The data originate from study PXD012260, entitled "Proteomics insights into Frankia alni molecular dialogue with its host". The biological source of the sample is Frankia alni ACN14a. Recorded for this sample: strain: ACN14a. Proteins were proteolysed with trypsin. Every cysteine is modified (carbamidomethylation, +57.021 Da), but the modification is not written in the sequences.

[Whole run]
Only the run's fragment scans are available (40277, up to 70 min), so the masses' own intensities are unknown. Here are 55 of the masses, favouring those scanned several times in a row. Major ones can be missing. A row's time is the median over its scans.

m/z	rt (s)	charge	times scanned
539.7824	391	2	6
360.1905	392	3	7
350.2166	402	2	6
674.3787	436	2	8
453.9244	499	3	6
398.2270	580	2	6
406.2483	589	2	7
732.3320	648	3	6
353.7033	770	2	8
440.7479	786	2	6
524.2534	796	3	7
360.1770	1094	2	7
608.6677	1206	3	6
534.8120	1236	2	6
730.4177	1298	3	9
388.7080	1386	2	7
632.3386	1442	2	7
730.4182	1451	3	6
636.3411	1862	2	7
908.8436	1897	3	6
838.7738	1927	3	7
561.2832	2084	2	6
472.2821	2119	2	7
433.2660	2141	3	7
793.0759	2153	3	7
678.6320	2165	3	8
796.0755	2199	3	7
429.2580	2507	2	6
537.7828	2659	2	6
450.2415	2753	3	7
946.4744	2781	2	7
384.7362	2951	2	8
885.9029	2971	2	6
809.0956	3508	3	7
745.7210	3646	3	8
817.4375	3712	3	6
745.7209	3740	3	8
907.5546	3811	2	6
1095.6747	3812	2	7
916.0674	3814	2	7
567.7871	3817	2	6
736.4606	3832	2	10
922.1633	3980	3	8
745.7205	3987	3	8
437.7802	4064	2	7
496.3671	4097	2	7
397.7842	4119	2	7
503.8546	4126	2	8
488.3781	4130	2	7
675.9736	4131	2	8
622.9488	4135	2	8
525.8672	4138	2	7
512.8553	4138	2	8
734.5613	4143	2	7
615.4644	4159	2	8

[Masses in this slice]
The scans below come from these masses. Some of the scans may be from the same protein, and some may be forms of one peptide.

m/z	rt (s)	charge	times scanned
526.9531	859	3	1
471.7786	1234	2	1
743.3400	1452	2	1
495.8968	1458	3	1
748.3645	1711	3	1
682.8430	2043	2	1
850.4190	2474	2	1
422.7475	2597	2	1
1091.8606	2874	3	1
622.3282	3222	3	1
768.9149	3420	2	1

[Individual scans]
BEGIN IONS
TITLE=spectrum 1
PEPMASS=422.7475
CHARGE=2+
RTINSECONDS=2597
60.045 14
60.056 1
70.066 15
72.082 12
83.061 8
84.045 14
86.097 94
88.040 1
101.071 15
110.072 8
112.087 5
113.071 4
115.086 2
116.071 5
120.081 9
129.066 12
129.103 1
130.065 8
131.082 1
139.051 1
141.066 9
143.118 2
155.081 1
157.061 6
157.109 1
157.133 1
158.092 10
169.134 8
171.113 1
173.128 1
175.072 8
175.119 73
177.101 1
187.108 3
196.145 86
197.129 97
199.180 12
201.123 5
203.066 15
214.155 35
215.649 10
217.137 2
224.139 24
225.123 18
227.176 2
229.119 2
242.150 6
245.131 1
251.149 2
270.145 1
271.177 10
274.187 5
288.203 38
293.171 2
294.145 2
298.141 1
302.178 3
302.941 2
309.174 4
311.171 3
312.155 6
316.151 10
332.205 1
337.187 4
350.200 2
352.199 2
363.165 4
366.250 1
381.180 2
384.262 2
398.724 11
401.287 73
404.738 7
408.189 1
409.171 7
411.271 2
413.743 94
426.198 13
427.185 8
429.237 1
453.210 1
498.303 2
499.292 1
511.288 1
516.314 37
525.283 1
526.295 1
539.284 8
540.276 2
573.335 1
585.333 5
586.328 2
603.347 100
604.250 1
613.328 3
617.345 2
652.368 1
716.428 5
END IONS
Assignments: [(603.35, "y5"), (413.74, "parent-18^2+"), (86.10, "imm. L/I"), (175.12, "y1"), (401.29, "y3"), (288.20, "y2"), (516.31, "y4"), (214.16, "a2"), (224.14, "b2-18"), (225.12, "b2-17"), (101.07, "a1"), (203.07, "internal SD"), (60.05, "imm. S"), (84.05, "imm. Q-17"), (426.20, "b4-18"), (199.18, "internal LL-28"), (158.09, "y1-17"), (316.15, "internal LSD"), (271.18, "y2-17"), (175.07, "internal SD-28"), (427.19, "b4-17"), (539.28, "b5-18"), (242.15, "b2"), (312.16, "b3-17"), (585.33, "y5-18"), (201.12, "internal LS"), (716.43, "y6"), (112.09, "imm. R-17"), (311.17, "b3-18"), (302.18, "y5^2+"), (498.30, "y4-18"), (227.18, "internal LL"), (229.12, "internal DL"), (293.17, "y5-18^2+"), (384.26, "y3-17"), (652.37, "b6-18"), (173.13, "internal LS-28"), (157.11, "y1-18"), (499.29, "y4-17"), (298.14, "internal LSD-18"), (88.04, "imm. D"), (429.24, "internal LSDL")]
Rank 1: QLSDLLR
Conf.: 99%
Other possibilities: none
From: Transcription elongation factor GreA (greA, Q0RCI8)

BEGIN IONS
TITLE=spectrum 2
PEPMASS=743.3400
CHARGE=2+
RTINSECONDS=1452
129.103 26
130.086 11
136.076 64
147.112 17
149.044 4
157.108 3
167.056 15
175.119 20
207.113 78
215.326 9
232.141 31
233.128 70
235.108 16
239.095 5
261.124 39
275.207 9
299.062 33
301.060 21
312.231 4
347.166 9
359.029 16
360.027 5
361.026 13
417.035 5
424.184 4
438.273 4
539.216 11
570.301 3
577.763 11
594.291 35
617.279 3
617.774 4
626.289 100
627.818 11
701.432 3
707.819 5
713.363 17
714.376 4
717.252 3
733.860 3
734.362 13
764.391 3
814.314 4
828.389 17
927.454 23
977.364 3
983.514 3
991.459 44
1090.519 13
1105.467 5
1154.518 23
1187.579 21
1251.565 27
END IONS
Assignments: [(626.29, "y9^2+"), (207.11, "a2"), (233.13, "internal YP-28"), (136.08, "imm. Y"), (991.46, "y7"), (261.12, "internal YP"), (594.29, "y9-64^2+"), (1251.57, "y9"), (129.10, "y1-18"), (1154.52, "y8"), (927.45, "y7-64"), (1187.58, "y9-64"), (147.11, "y1"), (713.36, "y5"), (828.39, "y6"), (235.11, "b2"), (1090.52, "y8-64"), (130.09, "y1-17"), (577.76, "y8^2+"), (539.22, "internal PYYD"), (275.21, "y2"), (707.82, "y10^2+"), (424.18, "internal YPY"), (438.27, "y3"), (617.77, "y9-17^2+"), (617.28, "y9-18^2+"), (764.39, "y6-64")]
Rank 1: AYPYYDM[+15.9949]QYKK
Conf.: 99%
Other possibilities: none
From: Adrenodoxin reductase (FRAAL2849, Q0RLW0)

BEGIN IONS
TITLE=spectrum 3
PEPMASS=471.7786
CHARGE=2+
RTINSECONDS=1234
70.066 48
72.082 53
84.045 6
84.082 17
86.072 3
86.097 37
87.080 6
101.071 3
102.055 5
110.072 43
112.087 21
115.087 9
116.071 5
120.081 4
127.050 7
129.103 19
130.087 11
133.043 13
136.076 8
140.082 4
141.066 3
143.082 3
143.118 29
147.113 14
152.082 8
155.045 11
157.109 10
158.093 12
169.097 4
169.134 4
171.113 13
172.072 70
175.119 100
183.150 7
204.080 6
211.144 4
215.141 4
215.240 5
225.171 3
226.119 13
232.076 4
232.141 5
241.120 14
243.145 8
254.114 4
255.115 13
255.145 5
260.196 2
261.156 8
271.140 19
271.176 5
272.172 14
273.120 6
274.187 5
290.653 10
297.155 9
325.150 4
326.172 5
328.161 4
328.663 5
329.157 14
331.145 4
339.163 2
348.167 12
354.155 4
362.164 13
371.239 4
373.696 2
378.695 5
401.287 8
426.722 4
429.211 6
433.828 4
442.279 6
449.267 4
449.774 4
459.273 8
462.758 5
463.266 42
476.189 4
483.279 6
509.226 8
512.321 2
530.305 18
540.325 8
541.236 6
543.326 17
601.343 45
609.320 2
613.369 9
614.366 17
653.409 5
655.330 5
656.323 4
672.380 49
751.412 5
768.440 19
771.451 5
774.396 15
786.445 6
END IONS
Assignments: [(175.12, "y1"), (72.08, "imm. V"), (463.27, "parent-17^2+"), (86.10, "imm. L/I"), (112.09, "imm. R-17"), (768.44, "b7"), (271.14, "internal NGV"), (158.09, "y1-17"), (157.11, "y1-18"), (540.33, "b5"), (273.12, "y2-17"), (786.45, "y7"), (653.41, "b6"), (751.41, "b7-17")]
Rank 1: RLNGVLDR
Conf.: 95%
Other possibilities: none
From: tRNA pseudouridine synthase A (truA, Q0RRP1)
Apparently also in the isolation window: AVCATAVPR [z=2] - b2 171.11, y2 272.17, b3 331.15, y3 371.24, y4 442.28, y5 543.33, y6 614.37, y7 774.40

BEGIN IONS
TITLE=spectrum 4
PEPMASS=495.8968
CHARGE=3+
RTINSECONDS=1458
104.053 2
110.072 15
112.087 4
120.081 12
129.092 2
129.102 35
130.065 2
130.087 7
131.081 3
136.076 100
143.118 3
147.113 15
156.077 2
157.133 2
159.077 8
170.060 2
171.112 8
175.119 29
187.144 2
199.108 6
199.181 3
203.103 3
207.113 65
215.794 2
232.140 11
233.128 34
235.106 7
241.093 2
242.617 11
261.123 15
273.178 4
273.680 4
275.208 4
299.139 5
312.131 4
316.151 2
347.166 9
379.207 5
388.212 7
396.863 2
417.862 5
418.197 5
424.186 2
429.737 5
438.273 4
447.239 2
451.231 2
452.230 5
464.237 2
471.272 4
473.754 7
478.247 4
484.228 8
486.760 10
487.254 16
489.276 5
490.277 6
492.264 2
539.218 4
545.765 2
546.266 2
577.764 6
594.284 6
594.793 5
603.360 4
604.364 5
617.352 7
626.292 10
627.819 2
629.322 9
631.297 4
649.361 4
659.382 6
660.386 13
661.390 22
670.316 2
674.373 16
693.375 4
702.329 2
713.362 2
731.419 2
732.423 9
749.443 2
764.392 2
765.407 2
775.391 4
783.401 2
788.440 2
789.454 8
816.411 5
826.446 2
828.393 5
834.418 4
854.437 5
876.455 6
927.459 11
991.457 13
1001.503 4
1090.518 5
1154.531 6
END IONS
Same neutral mass as scan 2, in a different charge state and at about the same time. The peaks in common include scan 2's y2, y3, y5, y6, y7, y8, y8^2+ and y9^2+.
Assignments: [(136.08, "imm. Y"), (207.11, "a2"), (129.10, "y1-18"), (147.11, "y1"), (991.46, "y7"), (927.46, "y7-64"), (626.29, "y9^2+"), (235.11, "b2"), (130.09, "y1-17"), (1154.53, "y8"), (577.76, "y8^2+"), (418.20, "y9^3+ 13C"), (417.86, "y9^3+"), (1090.52, "y8-64"), (828.39, "y6"), (539.22, "internal PYYD"), (438.27, "y3"), (275.21, "y2"), (764.39, "y6-64"), (546.27, "y8-64^2+ 13C"), (545.77, "y8-64^2+"), (104.05, "imm. M"), (424.19, "internal YPY"), (713.36, "y5")]
Rank 1: AYPYYDM[+15.9949]QYKK
Conf.: 99%
Other possibilities: none
From: Adrenodoxin reductase (FRAAL2849, Q0RLW0)

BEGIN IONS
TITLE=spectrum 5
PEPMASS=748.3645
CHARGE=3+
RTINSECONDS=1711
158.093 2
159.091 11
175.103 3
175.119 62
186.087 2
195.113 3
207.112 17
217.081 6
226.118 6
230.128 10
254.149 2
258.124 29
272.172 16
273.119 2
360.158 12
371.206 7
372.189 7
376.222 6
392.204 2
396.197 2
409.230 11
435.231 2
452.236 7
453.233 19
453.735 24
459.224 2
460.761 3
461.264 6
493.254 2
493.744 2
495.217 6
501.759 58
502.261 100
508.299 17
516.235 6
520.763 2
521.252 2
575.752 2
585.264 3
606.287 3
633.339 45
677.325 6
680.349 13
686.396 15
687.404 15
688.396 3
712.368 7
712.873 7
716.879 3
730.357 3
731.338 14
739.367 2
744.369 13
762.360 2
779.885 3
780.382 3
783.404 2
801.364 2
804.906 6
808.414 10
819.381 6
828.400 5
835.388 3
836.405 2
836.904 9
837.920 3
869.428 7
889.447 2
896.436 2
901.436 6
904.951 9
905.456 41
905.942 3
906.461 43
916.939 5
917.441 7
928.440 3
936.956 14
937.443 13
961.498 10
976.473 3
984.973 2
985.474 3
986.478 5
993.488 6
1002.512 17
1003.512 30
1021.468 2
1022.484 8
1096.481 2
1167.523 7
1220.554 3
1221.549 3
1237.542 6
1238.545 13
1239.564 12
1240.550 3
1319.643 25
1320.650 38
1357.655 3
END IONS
Assignments: [(175.12, "y1"), (258.12, "b2"), (936.96, "y17^2+"), (744.37, "y13^2+"), (159.09, "imm. W"), (230.13, "a2"), (904.95, "y17-64^2+"), (836.90, "y15^2+"), (452.24, "y4-64"), (712.87, "y13-64^2+ 13C"), (371.21, "b3"), (712.37, "y13-64^2+"), (869.43, "y16-64^2+"), (993.49, "y18^2+"), (516.24, "y4"), (804.91, "y15-64^2+"), (901.44, "y16^2+"), (828.40, "y15-17^2+"), (780.38, "y7-64"), (985.47, "y18-17^2+ 13C"), (779.89, "y14^2+"), (928.44, "y17-17^2+"), (158.09, "y1-17"), (836.41, "b8-17"), (520.76, "y9^2+"), (984.97, "y18-17^2+")]
Rank 1: AWLAENAPNVHPVGRN[+0.9840]GM[+15.9949]HR
Conf.: 75%
Other possibilities: AWLAENAPN[+0.9840]VHPVGRNGM[+15.9949]HR, probability 5%; something unlisted, probability 20%
These differ only in where the modification sits.
From: Adrenodoxin reductase (FRAAL2849, Q0RLW0), if the peptide is right

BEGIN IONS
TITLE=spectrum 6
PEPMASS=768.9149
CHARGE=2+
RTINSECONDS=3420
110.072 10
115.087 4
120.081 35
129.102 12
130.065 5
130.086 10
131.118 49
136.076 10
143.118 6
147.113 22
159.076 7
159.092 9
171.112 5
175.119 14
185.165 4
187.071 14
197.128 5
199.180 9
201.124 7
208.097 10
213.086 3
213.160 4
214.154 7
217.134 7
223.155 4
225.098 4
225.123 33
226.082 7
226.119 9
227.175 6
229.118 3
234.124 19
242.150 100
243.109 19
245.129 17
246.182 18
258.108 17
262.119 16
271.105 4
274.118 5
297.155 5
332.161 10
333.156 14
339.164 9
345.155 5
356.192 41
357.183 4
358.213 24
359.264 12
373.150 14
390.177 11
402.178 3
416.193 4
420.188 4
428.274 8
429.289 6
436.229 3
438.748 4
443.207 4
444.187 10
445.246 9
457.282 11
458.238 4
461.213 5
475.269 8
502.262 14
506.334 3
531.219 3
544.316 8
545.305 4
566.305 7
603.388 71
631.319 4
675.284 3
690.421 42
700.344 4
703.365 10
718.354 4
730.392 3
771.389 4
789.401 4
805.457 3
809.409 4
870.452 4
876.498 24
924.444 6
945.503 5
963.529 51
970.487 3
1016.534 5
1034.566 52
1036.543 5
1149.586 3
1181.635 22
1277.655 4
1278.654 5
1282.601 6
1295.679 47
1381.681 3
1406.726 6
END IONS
Assignments: [(242.15, "b2"), (603.39, "y5"), (1034.57, "y9"), (963.53, "y8"), (1295.68, "y11"), (690.42, "y6"), (356.19, "b3"), (120.08, "imm. F"), (225.12, "b2-17"), (358.21, "internal PFL"), (876.50, "y7"), (1181.64, "y10"), (147.11, "y1"), (243.11, "internal QN"), (234.12, "internal NF-28"), (246.18, "y2"), (245.13, "internal PF"), (262.12, "internal NF"), (333.16, "internal NFA"), (359.26, "y3"), (129.10, "y1-18"), (457.28, "internal PFLV"), (390.18, "internal QNF"), (130.09, "y1-17"), (703.37, "y12-18^2+"), (332.16, "internal SPF"), (159.09, "imm. W"), (445.25, "internal SPFL"), (339.16, "b3-17"), (217.13, "internal PF-28"), (159.08, "internal AS"), (214.15, "a2"), (1278.65, "y11-17"), (461.21, "internal QNFA"), (274.12, "internal SW"), (345.16, "internal ASW"), (185.17, "internal LV-28"), (420.19, "internal NFAS"), (213.16, "internal LV"), (438.75, "y7^2+"), (506.33, "y4")]
Rank 1: IQNFASWSPFLVK
Conf.: 99%
Other possibilities: none
From: Adrenodoxin reductase (FRAAL2849, Q0RLW0)

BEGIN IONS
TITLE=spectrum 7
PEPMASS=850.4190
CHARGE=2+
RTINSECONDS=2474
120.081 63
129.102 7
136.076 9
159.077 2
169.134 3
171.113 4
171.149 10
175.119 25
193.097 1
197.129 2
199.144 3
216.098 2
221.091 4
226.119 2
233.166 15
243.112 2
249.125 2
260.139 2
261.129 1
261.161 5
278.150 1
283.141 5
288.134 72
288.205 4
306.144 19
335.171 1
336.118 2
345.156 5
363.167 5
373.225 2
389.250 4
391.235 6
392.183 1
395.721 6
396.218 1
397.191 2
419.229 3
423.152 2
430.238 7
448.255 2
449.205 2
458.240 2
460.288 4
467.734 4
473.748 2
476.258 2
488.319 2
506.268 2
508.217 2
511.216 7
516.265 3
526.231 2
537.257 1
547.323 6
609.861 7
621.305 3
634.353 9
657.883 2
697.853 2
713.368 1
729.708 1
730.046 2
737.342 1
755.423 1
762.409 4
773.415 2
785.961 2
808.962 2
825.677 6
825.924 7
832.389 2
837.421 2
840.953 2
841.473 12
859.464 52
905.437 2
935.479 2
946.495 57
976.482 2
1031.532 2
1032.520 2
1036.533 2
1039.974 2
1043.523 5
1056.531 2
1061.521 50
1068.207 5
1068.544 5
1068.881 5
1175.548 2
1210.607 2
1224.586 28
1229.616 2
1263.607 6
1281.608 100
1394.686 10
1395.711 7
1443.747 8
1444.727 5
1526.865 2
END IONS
Assignments: [(1281.61, "y12"), (288.13, "b3-18"), (120.08, "imm. F"), (946.50, "y9"), (859.46, "y8"), (1061.52, "y10"), (1224.59, "y11"), (175.12, "y1"), (306.14, "b3"), (233.17, "internal FI-28"), (1394.69, "y13"), (634.35, "y6"), (136.08, "imm. Y"), (430.24, "y8^2+"), (391.24, "a4"), (1263.61, "y12-18"), (547.32, "y5"), (1043.52, "y10-18"), (261.16, "internal FI"), (460.29, "y4"), (171.11, "internal IG"), (762.41, "y7"), (288.21, "y2"), (389.25, "y3"), (221.09, "internal GY"), (621.31, "b6-18"), (419.23, "b4"), (226.12, "internal PQ"), (336.12, "internal GYD"), (449.21, "internal IGYD"), (423.15, "internal GYDS"), (458.24, "b5-18"), (249.13, "internal TF"), (448.26, "a5"), (216.10, "internal QS"), (476.26, "b5"), (159.08, "b2"), (697.85, "y13^2+"), (473.75, "y9^2+"), (193.10, "internal GY-28"), (278.15, "a3")]
Rank 1: GTFIGYDSPQSSATIR
Conf.: 99%
Other possibilities: none
From: LppP/LprE family lipoprotein (FRAAL4277, Q0RHV4)

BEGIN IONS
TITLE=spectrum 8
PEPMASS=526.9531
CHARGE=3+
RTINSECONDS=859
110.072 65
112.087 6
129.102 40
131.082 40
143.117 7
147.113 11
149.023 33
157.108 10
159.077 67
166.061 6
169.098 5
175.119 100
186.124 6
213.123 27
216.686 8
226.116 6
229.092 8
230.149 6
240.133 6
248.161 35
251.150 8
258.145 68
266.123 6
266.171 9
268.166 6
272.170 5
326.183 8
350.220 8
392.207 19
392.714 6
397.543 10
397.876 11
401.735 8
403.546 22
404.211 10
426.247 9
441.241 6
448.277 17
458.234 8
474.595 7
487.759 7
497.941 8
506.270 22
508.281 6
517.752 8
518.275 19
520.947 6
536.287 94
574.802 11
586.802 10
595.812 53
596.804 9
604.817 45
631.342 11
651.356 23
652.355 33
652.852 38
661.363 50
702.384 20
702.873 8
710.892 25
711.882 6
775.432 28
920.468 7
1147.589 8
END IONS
Assignments: no assignments
Rank 1: unassigned

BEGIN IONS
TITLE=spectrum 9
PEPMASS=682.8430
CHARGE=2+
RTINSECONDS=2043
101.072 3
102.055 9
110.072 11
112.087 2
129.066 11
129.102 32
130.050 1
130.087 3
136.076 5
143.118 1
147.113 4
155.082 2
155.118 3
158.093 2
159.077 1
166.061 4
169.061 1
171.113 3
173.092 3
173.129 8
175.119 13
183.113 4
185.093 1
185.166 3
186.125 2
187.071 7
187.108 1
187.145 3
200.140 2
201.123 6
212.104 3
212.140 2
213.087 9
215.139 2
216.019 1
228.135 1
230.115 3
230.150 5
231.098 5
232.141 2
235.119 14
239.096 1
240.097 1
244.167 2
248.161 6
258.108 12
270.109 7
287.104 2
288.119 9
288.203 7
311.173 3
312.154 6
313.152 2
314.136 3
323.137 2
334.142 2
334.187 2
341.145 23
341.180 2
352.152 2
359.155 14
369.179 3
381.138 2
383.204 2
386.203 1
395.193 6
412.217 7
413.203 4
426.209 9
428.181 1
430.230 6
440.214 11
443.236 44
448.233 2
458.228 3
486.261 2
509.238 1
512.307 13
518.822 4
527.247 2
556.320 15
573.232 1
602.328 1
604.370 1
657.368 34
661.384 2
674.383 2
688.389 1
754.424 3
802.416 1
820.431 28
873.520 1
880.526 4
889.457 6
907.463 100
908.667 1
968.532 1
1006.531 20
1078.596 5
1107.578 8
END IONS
Assignments: [(907.46, "y8"), (443.24, "y4"), (657.37, "y6"), (820.43, "y7"), (341.15, "b4-18"), (1006.53, "y9"), (556.32, "y5"), (359.16, "b4"), (175.12, "y1"), (258.11, "b3"), (129.07, "b2"), (440.21, "b5-18"), (102.06, "imm. E"), (426.21, "y4-17"), (213.09, "internal ET-18"), (288.12, "internal GET"), (173.13, "internal TV-28"), (1107.58, "y10"), (270.11, "internal GET-18"), (187.07, "internal GE"), (201.12, "internal TV"), (430.23, "a5"), (889.46, "y8-18"), (231.10, "internal ET"), (136.08, "imm. Y"), (183.11, "internal TV-18"), (187.15, "internal TL-28"), (230.12, "a3"), (458.23, "b5"), (101.07, "a2"), (212.10, "internal PN"), (215.14, "internal TL"), (527.25, "b6-18"), (334.14, "internal SYT-18"), (112.09, "imm. R-17"), (158.09, "y1-17"), (232.14, "y2"), (352.15, "internal SYT"), (240.10, "b3-18"), (169.06, "internal GE-18"), (187.11, "internal VS"), (159.08, "internal GE-28"), (802.42, "y7-18")]
Rank 1: AGETVSYTLPNGR
Conf.: 99%
Other possibilities: none
From: Transcription elongation factor GreA (greA, Q0RCI8)

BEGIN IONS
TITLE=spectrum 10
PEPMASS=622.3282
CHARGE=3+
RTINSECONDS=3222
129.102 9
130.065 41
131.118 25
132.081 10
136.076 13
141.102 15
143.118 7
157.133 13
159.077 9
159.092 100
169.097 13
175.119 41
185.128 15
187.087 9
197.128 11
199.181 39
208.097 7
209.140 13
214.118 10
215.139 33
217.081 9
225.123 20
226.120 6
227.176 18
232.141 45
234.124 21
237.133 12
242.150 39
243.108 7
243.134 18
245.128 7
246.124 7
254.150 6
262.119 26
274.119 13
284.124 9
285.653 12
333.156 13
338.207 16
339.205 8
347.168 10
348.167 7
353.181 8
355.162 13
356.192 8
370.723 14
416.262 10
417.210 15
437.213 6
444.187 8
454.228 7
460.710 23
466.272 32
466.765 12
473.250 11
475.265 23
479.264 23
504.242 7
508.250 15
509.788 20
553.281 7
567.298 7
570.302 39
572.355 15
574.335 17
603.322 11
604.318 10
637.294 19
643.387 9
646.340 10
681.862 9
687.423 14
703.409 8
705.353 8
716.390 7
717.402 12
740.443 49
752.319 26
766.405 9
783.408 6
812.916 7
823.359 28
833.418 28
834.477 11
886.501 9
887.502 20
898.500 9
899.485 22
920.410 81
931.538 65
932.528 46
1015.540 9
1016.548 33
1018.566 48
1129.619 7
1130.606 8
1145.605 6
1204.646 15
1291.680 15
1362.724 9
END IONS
Compared with scan 6, the neutral mass is about 328.15 Da heavier. Shared peaks include that scan's b2 and b3. Moved by the same mass: scan 6's y1 to 475.27 (y4 here), y2 to 574.34 (y5 here), y3 to 687.42 (y6 here), y4 to 834.48 (y7 here), y5 to 931.54 (y8 here).
Assignments: [(159.09, "imm. W"), (931.54, "y8"), (1018.57, "y9"), (232.14, "y2"), (175.12, "y1"), (242.15, "b2"), (466.27, "y8^2+"), (475.27, "y4"), (225.12, "b2-17"), (509.79, "y9^2+"), (574.34, "y5"), (1204.65, "y10"), (1291.68, "y11"), (687.42, "y6"), (333.16, "internal NFA"), (834.48, "y7"), (347.17, "y3"), (646.34, "y11^2+"), (1362.72, "y12"), (681.86, "y12^2+"), (356.19, "b3")]
Rank 1: IQNFASWSPFLVKDGR
Conf.: 99%
Other possibilities: none
From: Adrenodoxin reductase (FRAAL2849, Q0RLW0)
Apparently also in the isolation window: EILASASSWPADEAFDR [z=3] - b2 243.13, y3 437.21, y4 508.25, y5 637.29, y6 752.32, y7 823.36, y8 920.41

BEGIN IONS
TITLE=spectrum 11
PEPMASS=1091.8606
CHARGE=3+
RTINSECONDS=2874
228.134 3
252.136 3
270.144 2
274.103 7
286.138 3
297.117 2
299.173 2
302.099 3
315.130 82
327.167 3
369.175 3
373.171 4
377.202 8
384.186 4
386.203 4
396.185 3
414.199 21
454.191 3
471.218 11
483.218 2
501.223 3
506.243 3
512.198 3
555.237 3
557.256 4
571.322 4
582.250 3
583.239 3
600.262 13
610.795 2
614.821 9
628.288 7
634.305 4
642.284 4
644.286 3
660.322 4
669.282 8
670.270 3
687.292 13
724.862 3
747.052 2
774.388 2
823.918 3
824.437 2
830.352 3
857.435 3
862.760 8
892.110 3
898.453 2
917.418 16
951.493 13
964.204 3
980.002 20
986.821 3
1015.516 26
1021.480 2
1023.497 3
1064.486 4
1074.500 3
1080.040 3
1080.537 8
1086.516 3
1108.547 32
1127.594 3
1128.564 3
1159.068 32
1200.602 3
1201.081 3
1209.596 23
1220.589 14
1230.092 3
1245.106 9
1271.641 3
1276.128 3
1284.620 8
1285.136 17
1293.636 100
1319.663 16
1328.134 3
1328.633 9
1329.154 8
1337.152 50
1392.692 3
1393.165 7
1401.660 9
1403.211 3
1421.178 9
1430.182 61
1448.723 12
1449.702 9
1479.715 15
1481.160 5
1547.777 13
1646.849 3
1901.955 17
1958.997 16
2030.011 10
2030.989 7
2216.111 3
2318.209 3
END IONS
Assignments: [(1293.64, "y25^2+"), (315.13, "b3"), (1430.18, "y28^2+"), (1337.15, "y26^2+"), (1108.55, "y21^2+"), (1159.07, "y22^2+"), (1015.52, "y19^2+"), (1209.60, "y23^2+"), (414.20, "b4"), (980.00, "y18^2+"), (1901.96, "y17"), (1285.14, "y25-17^2+"), (1959.00, "y18"), (1319.66, "y11"), (917.42, "y8"), (1479.72, "y29^2+"), (1220.59, "y10"), (600.26, "b6"), (951.49, "y17^2+"), (687.29, "b7"), (1547.78, "y13"), (1448.72, "y12"), (471.22, "b5"), (2030.01, "y19"), (1401.66, "y27^2+"), (1245.11, "y24^2+"), (1328.63, "y26-17^2+"), (1421.18, "y28-18^2+"), (377.20, "y3"), (669.28, "b7-18"), (1080.54, "y20^2+ 13C"), (1284.62, "y25-18^2+"), (1393.17, "y27-17^2+"), (274.10, "internal GES"), (386.20, "a4"), (634.31, "y5"), (557.26, "internal PATTGE"), (660.32, "y11^2+"), (373.17, "y6-18^2+"), (1064.49, "y9"), (670.27, "b7-17"), (823.92, "y14^2+"), (2216.11, "y21"), (1200.60, "y23-18^2+"), (583.24, "b6-17"), (1646.85, "y14"), (1080.04, "y20^2+"), (396.19, "b4-18"), (582.25, "b6-18"), (1328.13, "y26-18^2+"), (454.19, "b5-17"), (1392.69, "y27-18^2+"), (1201.08, "y23-17^2+"), (286.14, "internal VGE"), (724.86, "y12^2+"), (228.13, "internal QV"), (986.82, "y29^3+"), (252.14, "internal PAT-18"), (506.24, "y4"), (774.39, "y13^2+"), (297.12, "b3-18"), (299.17, "internal AQV"), (270.14, "internal PAT"), (610.80, "y10^2+")]
Rank 1: DAQVGESPATTGEAGPGTVVEVRFPGEQETEK selected as M+1
Conf.: 99%
Other possibilities: none
From: Transcription elongation factor GreA (greA, Q0RCI8)

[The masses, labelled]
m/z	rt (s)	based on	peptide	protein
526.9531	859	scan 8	unassigned	-
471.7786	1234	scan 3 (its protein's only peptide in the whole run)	RLNGVLDR	truA (rests on one peptide)
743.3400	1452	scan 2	AYPYYDM[+15.9949]QYKK	Adrenodoxin reductase (Q0RLW0)
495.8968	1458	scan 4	AYPYYDM[+15.9949]QYKK	Adrenodoxin reductase (Q0RLW0)
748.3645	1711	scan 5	AWLAENAPNVHPVGRN[+0.9840]GM[+15.9949]HR (uncertain)	Adrenodoxin reductase (Q0RLW0), if the peptide is right
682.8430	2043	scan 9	AGETVSYTLPNGR	greA
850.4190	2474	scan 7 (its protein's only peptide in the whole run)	GTFIGYDSPQSSATIR	LppP/LprE family lipoprotein (Q0RHV4) (rests on one peptide)
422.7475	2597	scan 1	QLSDLLR	greA
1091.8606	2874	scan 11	DAQVGESPATTGEAGPGTVVEVRFPGEQETEK selected as M+1	greA
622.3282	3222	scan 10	IQNFASWSPFLVKDGR	Adrenodoxin reductase (Q0RLW0)
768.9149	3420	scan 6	IQNFASWSPFLVK	Adrenodoxin reductase (Q0RLW0)

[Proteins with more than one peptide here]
- Scans 1, 9 and 11: 3 peptides of Transcription elongation factor GreA (greA, Q0RCI8). These scans cover residues 68-106 and 137-149 of its 163 residues.
- Scans 2, 4, 6 and 10: 3 peptides of Adrenodoxin reductase (FRAAL2849, Q0RLW0). These scans cover residues 345-360 and 413-423 of its 496 residues. Scan 5 may belong here too.